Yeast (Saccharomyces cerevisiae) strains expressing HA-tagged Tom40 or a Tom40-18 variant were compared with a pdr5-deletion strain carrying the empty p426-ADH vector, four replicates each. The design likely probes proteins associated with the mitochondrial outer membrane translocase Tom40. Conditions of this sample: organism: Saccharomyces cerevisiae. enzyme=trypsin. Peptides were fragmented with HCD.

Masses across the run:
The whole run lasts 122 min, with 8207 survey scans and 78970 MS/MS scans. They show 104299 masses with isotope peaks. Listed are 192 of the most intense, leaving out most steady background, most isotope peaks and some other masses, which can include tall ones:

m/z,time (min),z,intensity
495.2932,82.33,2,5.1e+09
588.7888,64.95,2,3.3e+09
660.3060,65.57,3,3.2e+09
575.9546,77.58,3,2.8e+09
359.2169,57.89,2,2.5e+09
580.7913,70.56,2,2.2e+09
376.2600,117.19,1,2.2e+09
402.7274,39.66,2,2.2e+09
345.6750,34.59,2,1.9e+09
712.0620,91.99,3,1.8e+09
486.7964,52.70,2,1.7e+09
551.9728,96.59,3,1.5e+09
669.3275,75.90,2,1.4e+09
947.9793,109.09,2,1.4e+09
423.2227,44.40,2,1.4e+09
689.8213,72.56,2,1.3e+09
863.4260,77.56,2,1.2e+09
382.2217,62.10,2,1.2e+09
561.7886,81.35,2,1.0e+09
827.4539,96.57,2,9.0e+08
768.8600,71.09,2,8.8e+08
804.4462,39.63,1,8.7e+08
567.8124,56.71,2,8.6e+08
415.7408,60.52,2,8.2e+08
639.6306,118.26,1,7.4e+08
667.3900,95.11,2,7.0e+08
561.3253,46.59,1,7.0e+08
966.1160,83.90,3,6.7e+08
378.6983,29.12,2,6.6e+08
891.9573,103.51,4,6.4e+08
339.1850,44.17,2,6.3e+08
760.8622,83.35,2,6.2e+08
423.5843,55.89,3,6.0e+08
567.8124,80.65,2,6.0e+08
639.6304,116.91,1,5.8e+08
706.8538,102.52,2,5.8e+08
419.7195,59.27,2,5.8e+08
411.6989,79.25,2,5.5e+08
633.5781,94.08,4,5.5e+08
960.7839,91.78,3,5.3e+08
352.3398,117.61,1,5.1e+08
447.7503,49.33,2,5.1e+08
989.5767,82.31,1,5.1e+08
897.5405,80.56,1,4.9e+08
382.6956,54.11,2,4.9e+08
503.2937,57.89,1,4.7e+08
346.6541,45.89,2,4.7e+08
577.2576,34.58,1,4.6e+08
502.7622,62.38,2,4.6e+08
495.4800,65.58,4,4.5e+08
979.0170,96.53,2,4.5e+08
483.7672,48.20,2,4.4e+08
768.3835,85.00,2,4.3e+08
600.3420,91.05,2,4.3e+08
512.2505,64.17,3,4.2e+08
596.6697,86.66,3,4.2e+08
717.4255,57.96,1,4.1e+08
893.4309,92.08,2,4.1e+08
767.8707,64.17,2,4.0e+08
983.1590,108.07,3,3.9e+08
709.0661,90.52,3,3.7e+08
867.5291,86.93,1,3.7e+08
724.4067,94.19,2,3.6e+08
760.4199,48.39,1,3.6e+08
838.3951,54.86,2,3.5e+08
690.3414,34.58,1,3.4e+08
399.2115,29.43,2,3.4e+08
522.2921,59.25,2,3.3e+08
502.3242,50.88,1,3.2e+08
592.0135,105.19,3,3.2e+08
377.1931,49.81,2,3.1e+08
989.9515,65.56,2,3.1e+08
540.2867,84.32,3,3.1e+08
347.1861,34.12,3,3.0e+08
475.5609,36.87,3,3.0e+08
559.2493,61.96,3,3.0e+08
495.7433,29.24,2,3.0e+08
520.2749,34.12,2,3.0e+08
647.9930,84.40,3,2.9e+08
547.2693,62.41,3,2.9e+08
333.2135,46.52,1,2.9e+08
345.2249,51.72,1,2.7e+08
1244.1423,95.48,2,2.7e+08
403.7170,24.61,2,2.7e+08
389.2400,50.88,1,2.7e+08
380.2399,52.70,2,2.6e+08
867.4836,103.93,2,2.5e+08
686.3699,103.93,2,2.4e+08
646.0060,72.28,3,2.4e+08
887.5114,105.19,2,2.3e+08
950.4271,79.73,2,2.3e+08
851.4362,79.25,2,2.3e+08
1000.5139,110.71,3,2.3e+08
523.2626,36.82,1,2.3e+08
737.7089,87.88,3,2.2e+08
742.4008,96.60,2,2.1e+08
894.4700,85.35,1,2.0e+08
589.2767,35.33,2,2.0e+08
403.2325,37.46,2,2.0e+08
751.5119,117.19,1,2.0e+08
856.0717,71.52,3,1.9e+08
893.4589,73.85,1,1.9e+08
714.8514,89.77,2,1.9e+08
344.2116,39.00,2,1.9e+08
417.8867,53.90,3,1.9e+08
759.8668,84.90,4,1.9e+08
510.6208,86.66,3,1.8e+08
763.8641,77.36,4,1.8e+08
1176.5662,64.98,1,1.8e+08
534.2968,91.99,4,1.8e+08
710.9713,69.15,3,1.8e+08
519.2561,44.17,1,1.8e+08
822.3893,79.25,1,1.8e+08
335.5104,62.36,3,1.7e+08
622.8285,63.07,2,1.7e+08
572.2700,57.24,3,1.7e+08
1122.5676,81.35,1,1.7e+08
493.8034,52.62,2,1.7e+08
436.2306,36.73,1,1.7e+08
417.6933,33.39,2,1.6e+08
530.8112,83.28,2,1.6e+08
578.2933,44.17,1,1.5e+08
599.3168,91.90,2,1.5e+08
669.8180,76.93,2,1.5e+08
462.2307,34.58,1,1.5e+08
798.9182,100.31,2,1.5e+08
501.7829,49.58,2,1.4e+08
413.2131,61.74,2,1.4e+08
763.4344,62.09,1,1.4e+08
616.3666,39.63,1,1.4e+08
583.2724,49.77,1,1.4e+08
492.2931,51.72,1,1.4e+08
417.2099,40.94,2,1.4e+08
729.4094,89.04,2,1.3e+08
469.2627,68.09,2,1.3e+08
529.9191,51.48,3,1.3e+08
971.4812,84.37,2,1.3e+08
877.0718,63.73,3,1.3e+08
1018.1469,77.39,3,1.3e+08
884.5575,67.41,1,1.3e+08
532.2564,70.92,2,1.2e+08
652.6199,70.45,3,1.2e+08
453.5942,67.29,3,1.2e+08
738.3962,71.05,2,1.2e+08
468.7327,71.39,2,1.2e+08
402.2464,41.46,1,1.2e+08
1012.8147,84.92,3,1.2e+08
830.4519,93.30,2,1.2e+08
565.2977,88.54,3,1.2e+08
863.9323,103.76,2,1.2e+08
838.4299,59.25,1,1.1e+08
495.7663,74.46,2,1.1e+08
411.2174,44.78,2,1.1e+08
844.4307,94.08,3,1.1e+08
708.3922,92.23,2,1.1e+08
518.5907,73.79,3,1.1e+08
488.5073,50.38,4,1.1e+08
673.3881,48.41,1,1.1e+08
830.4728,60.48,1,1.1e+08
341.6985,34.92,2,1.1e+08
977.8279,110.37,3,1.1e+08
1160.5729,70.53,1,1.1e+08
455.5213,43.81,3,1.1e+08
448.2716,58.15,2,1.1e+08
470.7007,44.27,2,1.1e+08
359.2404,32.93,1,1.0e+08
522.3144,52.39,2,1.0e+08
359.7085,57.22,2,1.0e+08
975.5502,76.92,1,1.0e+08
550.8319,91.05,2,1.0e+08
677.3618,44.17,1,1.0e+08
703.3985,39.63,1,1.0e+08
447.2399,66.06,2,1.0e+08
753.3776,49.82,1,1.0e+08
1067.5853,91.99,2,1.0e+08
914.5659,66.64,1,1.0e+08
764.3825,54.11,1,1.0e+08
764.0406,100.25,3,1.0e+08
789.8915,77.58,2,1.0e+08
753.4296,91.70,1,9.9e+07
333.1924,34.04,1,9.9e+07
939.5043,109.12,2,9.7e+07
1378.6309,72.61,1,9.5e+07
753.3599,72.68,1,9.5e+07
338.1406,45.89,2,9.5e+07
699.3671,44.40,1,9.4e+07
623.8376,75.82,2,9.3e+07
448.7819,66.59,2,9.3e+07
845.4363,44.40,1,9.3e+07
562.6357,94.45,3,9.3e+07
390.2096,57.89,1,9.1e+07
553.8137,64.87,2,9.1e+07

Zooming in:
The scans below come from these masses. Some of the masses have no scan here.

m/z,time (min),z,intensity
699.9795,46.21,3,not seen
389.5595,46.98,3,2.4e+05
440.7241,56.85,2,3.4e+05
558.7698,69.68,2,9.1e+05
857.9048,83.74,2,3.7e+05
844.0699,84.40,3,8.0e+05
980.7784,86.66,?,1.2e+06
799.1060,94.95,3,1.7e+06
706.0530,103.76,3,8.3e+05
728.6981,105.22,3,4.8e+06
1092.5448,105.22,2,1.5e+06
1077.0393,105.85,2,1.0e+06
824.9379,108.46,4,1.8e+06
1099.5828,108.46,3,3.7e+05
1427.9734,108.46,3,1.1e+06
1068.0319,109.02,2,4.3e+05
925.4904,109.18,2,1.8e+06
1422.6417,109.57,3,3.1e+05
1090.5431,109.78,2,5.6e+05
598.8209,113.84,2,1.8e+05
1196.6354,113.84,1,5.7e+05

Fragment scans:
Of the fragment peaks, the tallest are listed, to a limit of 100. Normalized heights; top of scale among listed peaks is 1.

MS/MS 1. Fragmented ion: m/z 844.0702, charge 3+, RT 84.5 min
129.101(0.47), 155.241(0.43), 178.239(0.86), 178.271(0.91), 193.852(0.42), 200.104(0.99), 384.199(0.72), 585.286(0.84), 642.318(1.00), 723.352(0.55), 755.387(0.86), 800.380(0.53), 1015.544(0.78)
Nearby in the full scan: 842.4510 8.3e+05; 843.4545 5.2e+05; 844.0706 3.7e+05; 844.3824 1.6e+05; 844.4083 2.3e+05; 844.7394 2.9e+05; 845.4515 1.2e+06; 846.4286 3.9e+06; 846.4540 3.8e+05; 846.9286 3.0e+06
Best hit: AQEDVDNKNTEN[+0.9840]GVFILGPPEDK
Probability: 45%
Other possibilities: AQEDVDNKN[+0.9840]TENGVFILGPPEDK (prob. 5%); AQEDVDN[+0.9840]KNTENGVFILGPPEDK (prob. 5%)
Ion assignments for the first candidate: 129.10 -> y1-H2O+, 200.10 -> b2+, 585.29 -> y5+, 642.32 -> y6+, 755.39 -> y7+, 1015.54 -> y9+

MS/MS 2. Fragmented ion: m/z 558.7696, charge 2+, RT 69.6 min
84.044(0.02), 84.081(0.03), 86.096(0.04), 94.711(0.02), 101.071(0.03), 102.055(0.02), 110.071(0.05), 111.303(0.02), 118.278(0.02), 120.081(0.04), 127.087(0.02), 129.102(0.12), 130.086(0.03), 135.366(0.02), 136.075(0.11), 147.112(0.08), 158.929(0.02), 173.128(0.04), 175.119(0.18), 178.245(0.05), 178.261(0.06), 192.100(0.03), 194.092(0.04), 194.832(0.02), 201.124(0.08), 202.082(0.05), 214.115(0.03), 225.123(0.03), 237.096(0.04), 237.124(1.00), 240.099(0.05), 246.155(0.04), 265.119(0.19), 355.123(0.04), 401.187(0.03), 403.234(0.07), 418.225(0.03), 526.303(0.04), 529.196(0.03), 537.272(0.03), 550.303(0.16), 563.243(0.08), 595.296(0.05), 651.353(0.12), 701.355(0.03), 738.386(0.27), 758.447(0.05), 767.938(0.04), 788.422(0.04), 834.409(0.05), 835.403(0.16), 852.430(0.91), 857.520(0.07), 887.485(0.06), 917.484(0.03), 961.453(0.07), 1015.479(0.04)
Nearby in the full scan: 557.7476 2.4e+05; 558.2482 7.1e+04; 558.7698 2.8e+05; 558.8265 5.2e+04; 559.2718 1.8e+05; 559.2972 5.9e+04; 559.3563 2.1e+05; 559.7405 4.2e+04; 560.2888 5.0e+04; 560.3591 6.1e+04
Best hit: TYNSTFIDR
Probability: 99%
Other possibilities: n/a
Ion assignments: 86.10 -> immonium L/I, 120.08 -> immonium F, 136.08 -> immonium Y, 175.12 -> y1+, 202.08 -> internal NS, 237.12 -> a2+, 265.12 -> b2+, 403.23 -> y3+, 550.30 -> y4+, 651.35 -> y5+, 738.39 -> y6+, 834.41 -> y7-H2O+, 835.40 -> y7-NH3+, 852.43 -> y7+

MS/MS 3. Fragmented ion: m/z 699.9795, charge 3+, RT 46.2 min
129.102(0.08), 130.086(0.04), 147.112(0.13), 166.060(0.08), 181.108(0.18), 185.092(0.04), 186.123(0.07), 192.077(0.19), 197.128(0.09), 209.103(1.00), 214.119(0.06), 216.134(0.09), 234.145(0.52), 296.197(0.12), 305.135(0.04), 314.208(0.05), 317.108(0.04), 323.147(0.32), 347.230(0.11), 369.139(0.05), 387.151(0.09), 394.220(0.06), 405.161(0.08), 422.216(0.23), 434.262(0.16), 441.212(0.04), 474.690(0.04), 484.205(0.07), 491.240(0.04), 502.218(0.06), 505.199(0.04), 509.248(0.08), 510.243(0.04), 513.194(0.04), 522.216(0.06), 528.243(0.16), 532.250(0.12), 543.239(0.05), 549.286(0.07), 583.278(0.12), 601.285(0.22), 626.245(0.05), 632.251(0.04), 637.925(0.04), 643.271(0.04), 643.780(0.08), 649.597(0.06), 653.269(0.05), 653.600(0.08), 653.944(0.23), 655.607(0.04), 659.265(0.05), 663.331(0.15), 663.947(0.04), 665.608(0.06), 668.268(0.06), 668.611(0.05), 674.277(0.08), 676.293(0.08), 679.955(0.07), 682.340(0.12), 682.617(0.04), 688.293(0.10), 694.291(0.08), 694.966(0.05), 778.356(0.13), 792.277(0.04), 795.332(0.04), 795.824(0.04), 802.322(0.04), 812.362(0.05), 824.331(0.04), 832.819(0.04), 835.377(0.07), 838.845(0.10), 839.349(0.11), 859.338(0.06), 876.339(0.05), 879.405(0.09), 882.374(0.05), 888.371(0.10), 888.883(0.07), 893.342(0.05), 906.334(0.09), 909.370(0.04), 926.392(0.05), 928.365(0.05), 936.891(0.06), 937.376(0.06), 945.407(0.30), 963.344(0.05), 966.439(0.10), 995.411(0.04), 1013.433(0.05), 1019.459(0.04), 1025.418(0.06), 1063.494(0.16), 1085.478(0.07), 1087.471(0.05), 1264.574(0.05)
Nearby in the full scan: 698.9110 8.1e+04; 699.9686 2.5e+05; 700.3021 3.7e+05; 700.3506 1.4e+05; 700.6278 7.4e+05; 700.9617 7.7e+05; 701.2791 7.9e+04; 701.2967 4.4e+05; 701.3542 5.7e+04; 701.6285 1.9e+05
Best hit: unknown

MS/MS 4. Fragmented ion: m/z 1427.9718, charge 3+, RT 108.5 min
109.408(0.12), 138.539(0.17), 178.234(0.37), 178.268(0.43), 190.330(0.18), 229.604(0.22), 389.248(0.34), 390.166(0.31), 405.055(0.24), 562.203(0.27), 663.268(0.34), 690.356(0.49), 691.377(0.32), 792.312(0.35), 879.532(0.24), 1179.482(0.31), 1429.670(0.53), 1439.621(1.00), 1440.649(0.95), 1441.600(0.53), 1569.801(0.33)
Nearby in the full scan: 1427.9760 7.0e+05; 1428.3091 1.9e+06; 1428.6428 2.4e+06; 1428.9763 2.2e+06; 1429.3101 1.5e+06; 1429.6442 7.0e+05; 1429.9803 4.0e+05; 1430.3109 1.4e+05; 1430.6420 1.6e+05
Best hit: DGPYETFQGSPASQGILQFDM[+15.9949]WDQKPYGMWDWDTLR
Probability: 55%
Other possibilities: n/a
Ion assignments: 389.25 -> y3+, 562.20 -> b5+, 663.27 -> b6+, 690.36 -> y5+, 792.31 -> b7-H2O+, 1179.48 -> b11+, 1439.62 -> y11+

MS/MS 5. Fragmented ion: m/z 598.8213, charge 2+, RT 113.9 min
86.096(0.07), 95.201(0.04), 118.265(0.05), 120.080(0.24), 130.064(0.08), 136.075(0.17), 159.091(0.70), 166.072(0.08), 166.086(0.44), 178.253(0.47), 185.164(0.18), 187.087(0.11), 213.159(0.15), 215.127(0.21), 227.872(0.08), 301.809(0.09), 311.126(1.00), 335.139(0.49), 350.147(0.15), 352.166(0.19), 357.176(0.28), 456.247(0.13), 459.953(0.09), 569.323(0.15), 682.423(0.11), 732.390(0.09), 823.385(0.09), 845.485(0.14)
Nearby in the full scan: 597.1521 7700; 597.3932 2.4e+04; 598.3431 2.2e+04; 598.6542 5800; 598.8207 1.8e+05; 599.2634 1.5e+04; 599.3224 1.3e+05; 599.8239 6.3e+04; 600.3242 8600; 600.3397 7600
Best hit: VLLDQIYWF
Probability: 99%
Other possibilities: n/a
Ion assignments: 86.10 -> immonium L/I, 120.08 -> immonium F, 136.08 -> immonium Y, 159.09 -> immonium W, 166.09 -> y1+, 185.16 -> a2+, 213.16 -> b2+, 350.15 -> internal YW, 352.17 -> y2+, 357.18 -> internal LDQ, 569.32 -> b5+, 682.42 -> b6+, 845.49 -> b7+

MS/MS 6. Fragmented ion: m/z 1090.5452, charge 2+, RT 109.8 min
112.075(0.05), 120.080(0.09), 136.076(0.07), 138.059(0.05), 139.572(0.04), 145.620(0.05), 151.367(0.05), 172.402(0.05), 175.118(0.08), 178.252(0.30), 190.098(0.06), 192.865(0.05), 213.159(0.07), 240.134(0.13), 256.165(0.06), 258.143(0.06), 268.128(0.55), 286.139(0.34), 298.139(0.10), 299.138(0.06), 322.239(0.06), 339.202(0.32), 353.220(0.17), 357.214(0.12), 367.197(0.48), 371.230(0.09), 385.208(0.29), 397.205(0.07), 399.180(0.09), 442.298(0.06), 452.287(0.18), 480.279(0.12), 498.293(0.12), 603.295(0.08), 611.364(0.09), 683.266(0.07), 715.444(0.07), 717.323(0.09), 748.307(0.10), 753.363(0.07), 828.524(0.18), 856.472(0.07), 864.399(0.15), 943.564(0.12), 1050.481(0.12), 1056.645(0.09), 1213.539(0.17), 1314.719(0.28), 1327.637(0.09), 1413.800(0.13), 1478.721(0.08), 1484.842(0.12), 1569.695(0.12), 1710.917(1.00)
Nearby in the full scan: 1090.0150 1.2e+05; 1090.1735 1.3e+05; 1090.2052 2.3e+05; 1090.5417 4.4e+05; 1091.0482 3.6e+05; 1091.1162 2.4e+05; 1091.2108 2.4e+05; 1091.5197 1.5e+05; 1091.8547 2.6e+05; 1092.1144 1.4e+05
Best hit: [+27.9949]-EKVLLDQIYWFNHFSNV
Probability: 80%
Other possibilities: EK[+27.9949]VLLDQIYWFNHFSNV (prob. 10%)
Ion assignments for the first candidate: 120.08 -> immonium F, 136.08 -> immonium Y, 258.14 -> a2+, 268.13 -> b2-H2O+, 286.14 -> b2+, 357.21 -> a3+, 367.20 -> b3-H2O+, 385.21 -> b3+, 399.18 -> internal FNH, 480.28 -> b4-H2O+, 498.29 -> b4+, 603.30 -> y5+, 717.32 -> y6+, 864.40 -> y7+, 1050.48 -> y8+, 1213.54 -> y9+, 1569.70 -> y12+

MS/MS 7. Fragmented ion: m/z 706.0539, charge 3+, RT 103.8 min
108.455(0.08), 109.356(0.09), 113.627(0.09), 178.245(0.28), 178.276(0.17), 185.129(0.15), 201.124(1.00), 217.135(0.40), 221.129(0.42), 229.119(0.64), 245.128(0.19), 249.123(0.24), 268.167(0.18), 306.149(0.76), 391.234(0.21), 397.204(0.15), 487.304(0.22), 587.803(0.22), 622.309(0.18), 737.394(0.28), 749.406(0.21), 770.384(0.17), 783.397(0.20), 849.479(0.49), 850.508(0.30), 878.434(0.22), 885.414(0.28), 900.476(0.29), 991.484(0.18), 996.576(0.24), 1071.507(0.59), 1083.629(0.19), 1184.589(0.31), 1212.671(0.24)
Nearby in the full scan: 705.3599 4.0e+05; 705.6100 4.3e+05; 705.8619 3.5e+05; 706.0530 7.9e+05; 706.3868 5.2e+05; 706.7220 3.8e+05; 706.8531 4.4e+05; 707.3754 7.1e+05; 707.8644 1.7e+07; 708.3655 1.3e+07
Best hit: TFGLPAVAFESPGELLPSKR
Probability: 90%
Other possibilities: n/a
Ion assignments: 221.13 -> a2+, 249.12 -> b2+, 268.17 -> internal GLP, 306.15 -> b3+, 487.30 -> y4+, 849.48 -> y16++, 996.58 -> y9+, 1083.63 -> y10+, 1212.67 -> y11+

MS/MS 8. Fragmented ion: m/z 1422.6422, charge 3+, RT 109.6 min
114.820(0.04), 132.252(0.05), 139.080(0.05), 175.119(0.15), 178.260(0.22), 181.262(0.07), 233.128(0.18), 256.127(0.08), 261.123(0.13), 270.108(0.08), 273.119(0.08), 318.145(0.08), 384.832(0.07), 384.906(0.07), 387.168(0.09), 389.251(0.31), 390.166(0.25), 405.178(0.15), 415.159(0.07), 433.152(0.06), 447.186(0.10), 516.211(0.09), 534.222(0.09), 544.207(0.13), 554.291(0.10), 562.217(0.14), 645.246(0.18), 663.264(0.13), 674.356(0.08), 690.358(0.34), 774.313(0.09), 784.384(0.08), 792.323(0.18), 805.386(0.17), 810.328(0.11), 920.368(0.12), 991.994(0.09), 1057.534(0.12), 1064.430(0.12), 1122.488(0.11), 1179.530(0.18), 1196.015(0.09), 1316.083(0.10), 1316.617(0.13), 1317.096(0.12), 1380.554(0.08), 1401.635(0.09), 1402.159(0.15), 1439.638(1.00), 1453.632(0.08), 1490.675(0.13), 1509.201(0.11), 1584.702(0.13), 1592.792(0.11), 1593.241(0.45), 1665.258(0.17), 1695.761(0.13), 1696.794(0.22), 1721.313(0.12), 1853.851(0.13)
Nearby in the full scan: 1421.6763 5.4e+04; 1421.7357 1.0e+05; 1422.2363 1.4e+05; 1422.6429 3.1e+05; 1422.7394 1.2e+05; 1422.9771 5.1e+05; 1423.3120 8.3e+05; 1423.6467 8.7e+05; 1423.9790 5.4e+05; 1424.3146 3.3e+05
Best hit: DGPYETFQGSPASQGILQFDMWDQKPYGMWDWDTLR
Probability: 90%
Other possibilities: n/a
Ion assignments: 175.12 -> y1+, 233.13 -> internal PY-CO, 256.13 -> internal SPA, 261.12 -> internal PY, 270.11 -> b3+, 273.12 -> internal QGS, 318.15 -> internal GPY, 389.25 -> y3+, 390.17 -> internal PYE, 415.16 -> b4-H2O+, 433.15 -> internal DMW, 447.19 -> internal GPYE, 534.22 -> a5+, 544.21 -> b5-H2O+, 554.29 -> internal PASQGI, 562.22 -> b5+, 645.25 -> b6-H2O+, 663.26 -> b6+, 690.36 -> y5+, 784.38 -> y12++, 792.32 -> b7-H2O+, 805.39 -> y6+, 810.33 -> b7+, 920.37 -> b8-H2O+, 1064.43 -> b10-H2O+, 1122.49 -> y8+, 1179.53 -> y9+, 1316.08 -> y20++, 1439.64 -> y11+, 1453.63 -> b26-H2O++

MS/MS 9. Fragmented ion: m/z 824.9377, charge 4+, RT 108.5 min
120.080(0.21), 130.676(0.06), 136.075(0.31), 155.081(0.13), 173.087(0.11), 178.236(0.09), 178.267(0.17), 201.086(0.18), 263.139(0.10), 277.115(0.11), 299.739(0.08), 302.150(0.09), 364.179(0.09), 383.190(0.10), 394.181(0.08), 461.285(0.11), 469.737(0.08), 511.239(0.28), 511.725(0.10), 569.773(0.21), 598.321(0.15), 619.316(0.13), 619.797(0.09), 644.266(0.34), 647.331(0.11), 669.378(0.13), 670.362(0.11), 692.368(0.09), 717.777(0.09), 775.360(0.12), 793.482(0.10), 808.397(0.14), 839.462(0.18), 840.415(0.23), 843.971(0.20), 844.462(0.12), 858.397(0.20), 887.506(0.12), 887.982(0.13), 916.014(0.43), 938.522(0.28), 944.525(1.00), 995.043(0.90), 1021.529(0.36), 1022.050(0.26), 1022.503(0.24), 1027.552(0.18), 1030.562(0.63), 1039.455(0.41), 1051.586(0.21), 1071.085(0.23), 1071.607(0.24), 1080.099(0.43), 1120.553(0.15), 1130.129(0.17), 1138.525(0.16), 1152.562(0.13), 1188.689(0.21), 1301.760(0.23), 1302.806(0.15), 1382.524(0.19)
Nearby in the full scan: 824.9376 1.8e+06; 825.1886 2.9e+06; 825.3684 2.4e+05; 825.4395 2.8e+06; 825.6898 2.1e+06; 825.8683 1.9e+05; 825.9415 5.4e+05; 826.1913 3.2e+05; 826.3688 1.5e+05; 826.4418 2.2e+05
Best hit: EAFENAITYVVATGGSTNAVLHLVAVAHSAGVK
Probability: 90%
Other possibilities: n/a
Ion assignments: 120.08 -> immonium F, 136.08 -> immonium Y, 201.09 -> b2+, 263.14 -> internal YV, 277.12 -> internal FE, 598.32 -> y6+, 644.27 -> b6-H2O+, 669.38 -> y7+, 775.36 -> b7+, 839.46 -> y9+, 843.97 -> y17++, 858.40 -> b8-H2O+, 887.51 -> y18++, 916.01 -> y19++, 944.53 -> y20++, 995.04 -> y21++, 1022.05 -> y22-NH3++, 1030.56 -> y22++, 1039.46 -> b9+, 1071.09 -> y23-H2O++, 1071.61 -> y23-NH3++, 1080.10 -> y23++, 1120.55 -> b10-H2O+, 1138.53 -> b10+, 1188.69 -> y12+, 1301.76 -> y13+

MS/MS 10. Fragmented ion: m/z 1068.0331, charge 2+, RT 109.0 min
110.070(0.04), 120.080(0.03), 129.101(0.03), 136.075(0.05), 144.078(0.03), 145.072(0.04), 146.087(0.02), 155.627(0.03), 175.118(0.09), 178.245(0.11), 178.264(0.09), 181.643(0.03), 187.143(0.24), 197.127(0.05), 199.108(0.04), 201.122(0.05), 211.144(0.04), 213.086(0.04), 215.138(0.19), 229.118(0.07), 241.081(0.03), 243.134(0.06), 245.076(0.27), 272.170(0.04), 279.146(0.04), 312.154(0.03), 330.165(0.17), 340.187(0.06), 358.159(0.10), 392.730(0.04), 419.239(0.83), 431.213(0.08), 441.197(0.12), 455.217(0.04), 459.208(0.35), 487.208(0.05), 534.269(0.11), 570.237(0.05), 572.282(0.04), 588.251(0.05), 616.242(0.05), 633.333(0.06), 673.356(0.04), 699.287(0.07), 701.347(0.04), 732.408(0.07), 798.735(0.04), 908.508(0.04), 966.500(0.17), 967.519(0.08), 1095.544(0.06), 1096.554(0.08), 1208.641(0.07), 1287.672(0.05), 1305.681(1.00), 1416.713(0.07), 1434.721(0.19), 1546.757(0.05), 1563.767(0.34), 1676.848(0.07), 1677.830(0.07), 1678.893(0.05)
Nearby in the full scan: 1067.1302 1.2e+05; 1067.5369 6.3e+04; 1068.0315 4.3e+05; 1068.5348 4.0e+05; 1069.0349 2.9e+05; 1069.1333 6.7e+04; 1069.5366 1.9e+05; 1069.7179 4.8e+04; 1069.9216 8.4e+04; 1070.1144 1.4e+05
Best hit: TIDEIEEPIESFVVDPFR
Probability: 99%
Other possibilities: n/a
Ion assignments: 120.08 -> immonium F, 175.12 -> y1+, 187.14 -> a2+, 197.13 -> b2-H2O+, 201.12 -> internal ID-CO, 211.14 -> internal PI, 213.09 -> internal DP, 215.14 -> b2+, 229.12 -> internal ID, 243.13 -> internal EI, 245.08 -> internal DE, 312.15 -> b3-H2O+, 330.17 -> b3+, 340.19 -> internal EPI, 358.16 -> internal IDE, 419.24 -> y3+, 431.21 -> a4+, 441.20 -> b4-H2O+, 459.21 -> b4+, 534.27 -> y4+, 633.33 -> y5+, 673.36 -> internal PIESFV, 732.41 -> y6+, 966.50 -> y8+, 1095.54 -> y9+, 1287.67 -> y11-H2O+, 1305.68 -> y11+, 1416.71 -> y12-H2O+, 1434.72 -> y12+, 1563.77 -> y13+, 1676.85 -> y14+

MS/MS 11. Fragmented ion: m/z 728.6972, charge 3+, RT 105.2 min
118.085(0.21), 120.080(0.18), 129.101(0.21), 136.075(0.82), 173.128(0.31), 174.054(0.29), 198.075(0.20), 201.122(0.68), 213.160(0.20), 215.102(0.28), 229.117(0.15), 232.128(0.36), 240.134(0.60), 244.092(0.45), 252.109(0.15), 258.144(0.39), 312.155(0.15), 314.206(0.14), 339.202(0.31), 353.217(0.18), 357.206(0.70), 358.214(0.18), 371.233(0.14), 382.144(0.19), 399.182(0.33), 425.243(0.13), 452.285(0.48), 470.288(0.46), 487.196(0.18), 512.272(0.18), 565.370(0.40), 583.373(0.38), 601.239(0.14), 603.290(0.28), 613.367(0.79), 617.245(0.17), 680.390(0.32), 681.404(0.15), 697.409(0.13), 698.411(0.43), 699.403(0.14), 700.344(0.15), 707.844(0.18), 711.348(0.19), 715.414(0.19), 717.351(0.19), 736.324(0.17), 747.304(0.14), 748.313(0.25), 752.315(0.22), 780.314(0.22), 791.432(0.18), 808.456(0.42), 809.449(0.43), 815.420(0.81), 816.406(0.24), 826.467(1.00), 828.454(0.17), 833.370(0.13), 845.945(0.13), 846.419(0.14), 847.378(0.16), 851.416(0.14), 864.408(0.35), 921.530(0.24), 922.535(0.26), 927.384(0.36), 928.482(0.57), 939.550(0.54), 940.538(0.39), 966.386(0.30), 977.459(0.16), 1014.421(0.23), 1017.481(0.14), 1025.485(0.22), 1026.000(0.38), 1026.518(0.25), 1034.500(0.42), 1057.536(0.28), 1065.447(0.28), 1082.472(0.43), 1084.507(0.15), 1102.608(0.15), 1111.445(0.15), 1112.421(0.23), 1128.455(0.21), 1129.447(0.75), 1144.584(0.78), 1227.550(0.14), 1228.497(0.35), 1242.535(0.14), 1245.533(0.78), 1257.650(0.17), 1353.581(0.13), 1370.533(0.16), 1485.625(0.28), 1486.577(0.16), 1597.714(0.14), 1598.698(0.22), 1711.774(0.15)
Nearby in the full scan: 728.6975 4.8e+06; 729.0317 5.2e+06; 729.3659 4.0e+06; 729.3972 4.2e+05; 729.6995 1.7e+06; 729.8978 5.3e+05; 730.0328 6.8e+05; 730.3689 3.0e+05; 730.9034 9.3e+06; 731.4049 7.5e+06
Best hit: EKVLLDQIYW[+31.9898]FNHFSNV
Probability: 90%
Other possibilities: n/a
Ion assignments: 118.09 -> y1+, 120.08 -> immonium F, 136.08 -> immonium Y, 215.10 -> y2-NH3+, 232.13 -> y2+, 240.13 -> b2-H2O+, 258.14 -> b2+, 339.20 -> b3-H2O+, 452.29 -> b4-H2O+, 470.29 -> b4+, 565.37 -> b5-H2O+, 583.37 -> b5+, 603.29 -> y5+, 617.25 -> internal W[+31.9898]FNH, 680.39 -> b6-H2O+, 698.41 -> b6+, 808.46 -> b7-H2O+, 809.45 -> b7-NH3+, 826.47 -> b7+, 847.38 -> y7-NH3+, 851.42 -> b13-NH3++, 864.41 -> y7+, 921.53 -> b8-H2O+, 922.54 -> b8-NH3+, 939.55 -> b8+, 1025.49 -> b16-NH3++, 1065.45 -> y8-NH3+, 1082.47 -> y8+, 1102.61 -> b9+, 1228.50 -> y9-NH3+, 1245.53 -> y9+

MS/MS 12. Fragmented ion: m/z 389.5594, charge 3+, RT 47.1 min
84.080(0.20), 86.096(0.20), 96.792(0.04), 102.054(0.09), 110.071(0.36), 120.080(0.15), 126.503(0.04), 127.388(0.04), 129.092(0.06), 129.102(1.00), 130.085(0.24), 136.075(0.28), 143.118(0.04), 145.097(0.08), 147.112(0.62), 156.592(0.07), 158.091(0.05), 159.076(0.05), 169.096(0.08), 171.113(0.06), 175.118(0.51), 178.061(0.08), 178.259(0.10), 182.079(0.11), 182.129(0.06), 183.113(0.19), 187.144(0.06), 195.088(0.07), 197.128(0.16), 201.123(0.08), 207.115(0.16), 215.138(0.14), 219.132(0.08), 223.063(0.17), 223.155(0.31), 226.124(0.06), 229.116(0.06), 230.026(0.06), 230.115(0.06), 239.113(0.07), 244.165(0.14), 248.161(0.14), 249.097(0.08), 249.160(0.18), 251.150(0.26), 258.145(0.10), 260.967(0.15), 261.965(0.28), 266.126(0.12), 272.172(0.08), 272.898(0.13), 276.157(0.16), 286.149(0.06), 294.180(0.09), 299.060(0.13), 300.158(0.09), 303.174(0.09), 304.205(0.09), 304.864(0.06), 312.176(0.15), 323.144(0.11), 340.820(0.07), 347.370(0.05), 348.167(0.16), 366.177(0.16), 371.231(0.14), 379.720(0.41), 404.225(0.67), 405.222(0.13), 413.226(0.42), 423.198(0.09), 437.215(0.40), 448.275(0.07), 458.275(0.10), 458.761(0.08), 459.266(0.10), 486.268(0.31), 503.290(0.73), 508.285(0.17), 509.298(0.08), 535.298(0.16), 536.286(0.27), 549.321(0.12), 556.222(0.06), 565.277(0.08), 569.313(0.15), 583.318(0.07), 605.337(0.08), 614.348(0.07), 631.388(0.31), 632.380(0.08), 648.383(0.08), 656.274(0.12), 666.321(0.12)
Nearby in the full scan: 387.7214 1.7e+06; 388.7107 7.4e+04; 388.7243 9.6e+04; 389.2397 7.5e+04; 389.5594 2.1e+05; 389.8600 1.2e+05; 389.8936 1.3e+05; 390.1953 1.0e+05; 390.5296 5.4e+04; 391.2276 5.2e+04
Best hit: HIDAVKVTQR
Probability: 99%
Other possibilities: n/a
Ion assignments: 84.08 -> immonium K-NH3, 86.10 -> immonium L/I, 110.07 -> immonium H, 158.09 -> y1-NH3+, 175.12 -> y1+, 223.16 -> a2+, 251.15 -> b2+, 286.15 -> y2-NH3+, 303.17 -> y2+, 348.17 -> b3-H2O+, 366.18 -> b3+, 404.23 -> y3+, 437.22 -> b4+, 458.76 -> y8++, 486.27 -> y4-NH3+, 503.29 -> y4+, 508.29 -> a5+, 536.29 -> b5+, 631.39 -> y5+

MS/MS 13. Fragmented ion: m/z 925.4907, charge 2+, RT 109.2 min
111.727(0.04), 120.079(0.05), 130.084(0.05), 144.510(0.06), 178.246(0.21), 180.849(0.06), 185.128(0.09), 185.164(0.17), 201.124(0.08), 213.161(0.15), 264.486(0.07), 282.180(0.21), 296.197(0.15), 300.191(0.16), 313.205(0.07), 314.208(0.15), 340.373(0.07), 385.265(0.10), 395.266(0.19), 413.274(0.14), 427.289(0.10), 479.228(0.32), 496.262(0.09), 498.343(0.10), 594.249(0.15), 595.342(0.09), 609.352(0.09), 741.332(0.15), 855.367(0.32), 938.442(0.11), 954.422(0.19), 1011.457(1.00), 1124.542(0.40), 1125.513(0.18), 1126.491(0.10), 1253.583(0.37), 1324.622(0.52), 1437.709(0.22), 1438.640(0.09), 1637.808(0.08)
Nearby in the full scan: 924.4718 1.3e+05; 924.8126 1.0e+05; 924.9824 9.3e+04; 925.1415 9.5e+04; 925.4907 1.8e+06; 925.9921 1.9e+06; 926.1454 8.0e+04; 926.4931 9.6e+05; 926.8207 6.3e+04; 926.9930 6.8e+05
Best hit: VLSLLAELGVNFDC[+71.0371]ASK
Probability: 90%
Other possibilities: n/a
Ion assignments: 120.08 -> immonium F, 130.08 -> y1-NH3+, 185.13 -> internal LA, 185.16 -> a2+, 201.12 -> internal LS, 213.16 -> b2+, 282.18 -> b3-H2O+, 296.20 -> internal LSL-H2O, 300.19 -> b3+, 314.21 -> internal LSL, 395.27 -> b4-H2O+, 413.27 -> b4+, 427.29 -> internal LSLL, 479.23 -> y4+, 594.25 -> y5+, 741.33 -> y6+, 855.37 -> y7+, 954.42 -> y8+, 1011.46 -> y9+, 1124.54 -> y10+, 1253.58 -> y11+, 1324.62 -> y12+, 1437.71 -> y13+, 1637.81 -> y15+

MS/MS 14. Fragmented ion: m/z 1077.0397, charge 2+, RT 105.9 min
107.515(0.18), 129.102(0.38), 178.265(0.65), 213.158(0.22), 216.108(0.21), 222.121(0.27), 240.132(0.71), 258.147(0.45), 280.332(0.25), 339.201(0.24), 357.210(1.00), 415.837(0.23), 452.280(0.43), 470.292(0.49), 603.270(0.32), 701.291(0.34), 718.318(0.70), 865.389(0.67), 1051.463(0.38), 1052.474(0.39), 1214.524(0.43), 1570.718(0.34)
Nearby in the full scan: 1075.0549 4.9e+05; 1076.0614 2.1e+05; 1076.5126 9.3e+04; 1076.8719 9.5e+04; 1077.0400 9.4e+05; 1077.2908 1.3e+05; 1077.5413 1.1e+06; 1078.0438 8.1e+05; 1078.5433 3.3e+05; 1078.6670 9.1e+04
Relative to scan 11, this peptide measures about 31.00 Da lighter. The peaks in common include that scan's b2+ and b4+. Moved by the same mass: scan 11's y8+ to 1051.46, y9+ to 1214.52.
Best hit: EKVLLDQIYWFNHFSN[+0.9840]V
Probability: 80%
Other possibilities: EKVLLDQIYWFN[+0.9840]HFSNV (prob. 15%)
Ion assignments for the first candidate: 240.13 -> b2-H2O+, 258.15 -> b2+, 339.20 -> b3-H2O+, 357.21 -> b3+, 452.28 -> b4-H2O+, 470.29 -> b4+, 701.29 -> y6-NH3+, 718.32 -> y6+, 865.39 -> y7+, 1051.46 -> y8+, 1052.47 -> y8+ iso1, 1214.52 -> y9+, 1570.72 -> y12+

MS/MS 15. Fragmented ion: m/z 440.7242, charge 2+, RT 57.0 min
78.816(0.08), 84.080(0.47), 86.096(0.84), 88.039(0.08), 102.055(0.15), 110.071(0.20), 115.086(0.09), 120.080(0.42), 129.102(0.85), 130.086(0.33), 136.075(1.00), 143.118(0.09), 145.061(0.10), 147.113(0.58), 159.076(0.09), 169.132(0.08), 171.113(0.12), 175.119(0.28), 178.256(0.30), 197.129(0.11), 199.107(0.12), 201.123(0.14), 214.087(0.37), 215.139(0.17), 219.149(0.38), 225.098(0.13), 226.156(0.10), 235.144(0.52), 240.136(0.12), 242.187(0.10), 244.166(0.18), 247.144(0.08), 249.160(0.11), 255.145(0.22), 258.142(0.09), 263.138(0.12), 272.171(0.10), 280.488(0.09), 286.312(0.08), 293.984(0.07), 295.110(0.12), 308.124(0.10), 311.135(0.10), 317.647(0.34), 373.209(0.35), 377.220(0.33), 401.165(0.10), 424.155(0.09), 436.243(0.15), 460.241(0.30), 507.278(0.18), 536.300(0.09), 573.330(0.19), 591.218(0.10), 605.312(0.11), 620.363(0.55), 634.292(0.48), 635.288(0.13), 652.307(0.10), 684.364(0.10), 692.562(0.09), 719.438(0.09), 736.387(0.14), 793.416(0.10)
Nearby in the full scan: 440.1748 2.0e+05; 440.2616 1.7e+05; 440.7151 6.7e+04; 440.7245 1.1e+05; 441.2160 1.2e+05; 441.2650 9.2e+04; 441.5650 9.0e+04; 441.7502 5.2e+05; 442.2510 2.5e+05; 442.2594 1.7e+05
Best hit: SGYLSPEK
Probability: 99%
Other possibilities: n/a
Ion assignments: 84.08 -> immonium K-NH3, 86.10 -> immonium L/I, 102.06 -> immonium E, 129.10 -> y1-H2O+, 130.09 -> y1-NH3+, 136.08 -> immonium Y, 145.06 -> b2+, 147.11 -> y1+, 258.14 -> y2-H2O+, 308.12 -> b3+, 373.21 -> y3+, 460.24 -> y4+, 573.33 -> y5+, 736.39 -> y6+, 793.42 -> y7+

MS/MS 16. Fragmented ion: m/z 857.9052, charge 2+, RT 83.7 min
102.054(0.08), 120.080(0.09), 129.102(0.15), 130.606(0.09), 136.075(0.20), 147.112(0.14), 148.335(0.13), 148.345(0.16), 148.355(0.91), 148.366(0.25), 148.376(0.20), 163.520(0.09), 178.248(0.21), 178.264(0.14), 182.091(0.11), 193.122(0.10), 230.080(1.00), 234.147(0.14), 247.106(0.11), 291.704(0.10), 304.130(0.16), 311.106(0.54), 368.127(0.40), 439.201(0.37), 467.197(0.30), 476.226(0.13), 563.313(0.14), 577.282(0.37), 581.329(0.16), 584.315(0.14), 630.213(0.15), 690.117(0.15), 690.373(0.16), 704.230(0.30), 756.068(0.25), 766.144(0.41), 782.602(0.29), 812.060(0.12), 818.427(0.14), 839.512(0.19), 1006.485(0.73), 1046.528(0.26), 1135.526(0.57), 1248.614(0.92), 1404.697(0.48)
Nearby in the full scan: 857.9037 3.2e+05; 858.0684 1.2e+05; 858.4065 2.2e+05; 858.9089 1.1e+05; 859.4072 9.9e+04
Best hit: YM[+15.9949]GVIEGMQITEAEK
Probability: 99%
Other possibilities: n/a
Ion assignments: 102.05 -> immonium E, 129.10 -> y1-H2O+, 136.08 -> immonium Y, 147.11 -> y1+, 247.11 -> b2-CH4SO+, 304.13 -> b3-CH4SO+, 311.11 -> b2+, 368.13 -> b3+, 439.20 -> a4+, 467.20 -> b4+, 476.23 -> y4+, 577.28 -> y5+, 690.37 -> y6+, 818.43 -> y7+, 1006.49 -> y9+, 1135.53 -> y10+, 1248.61 -> y11+, 1404.70 -> y13+

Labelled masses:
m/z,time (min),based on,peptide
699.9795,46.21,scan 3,unlabelled
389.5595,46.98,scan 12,HIDAVKVTQR
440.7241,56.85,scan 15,SGYLSPEK
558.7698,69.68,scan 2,TYNSTFIDR
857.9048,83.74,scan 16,YM[+15.9949]GVIEGMQITEAEK
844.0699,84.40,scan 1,AQEDVDNKNTEN[+0.9840]GVFILGPPEDK (only a guess)
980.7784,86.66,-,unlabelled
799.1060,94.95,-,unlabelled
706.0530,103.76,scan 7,TFGLPAVAFESPGELLPSKR
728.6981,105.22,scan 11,EKVLLDQIYW[+31.9898]FNHFSNV
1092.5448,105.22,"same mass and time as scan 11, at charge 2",EKVLLDQIYW[+31.9898]FNHFSNV
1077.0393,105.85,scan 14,EKVLLDQIYWFNHFSN[+0.9840]V (site uncertain)
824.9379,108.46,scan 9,EAFENAITYVVATGGSTNAVLHLVAVAHSAGVK
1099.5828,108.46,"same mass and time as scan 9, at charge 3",EAFENAITYVVATGGSTNAVLHLVAVAHSAGVK
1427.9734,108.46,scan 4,DGPYETFQGSPASQGILQFDM[+15.9949]WDQKPYGMWDWDTLR (uncertain)
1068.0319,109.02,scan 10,TIDEIEEPIESFVVDPFR
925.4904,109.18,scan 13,VLSLLAELGVNFDC[+71.0371]ASK
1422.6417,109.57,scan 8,DGPYETFQGSPASQGILQFDMWDQKPYGMWDWDTLR
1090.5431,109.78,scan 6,[+27.9949]-EKVLLDQIYWFNHFSNV (site uncertain)
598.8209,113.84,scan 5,VLLDQIYWF
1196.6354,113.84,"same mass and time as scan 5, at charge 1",VLLDQIYWF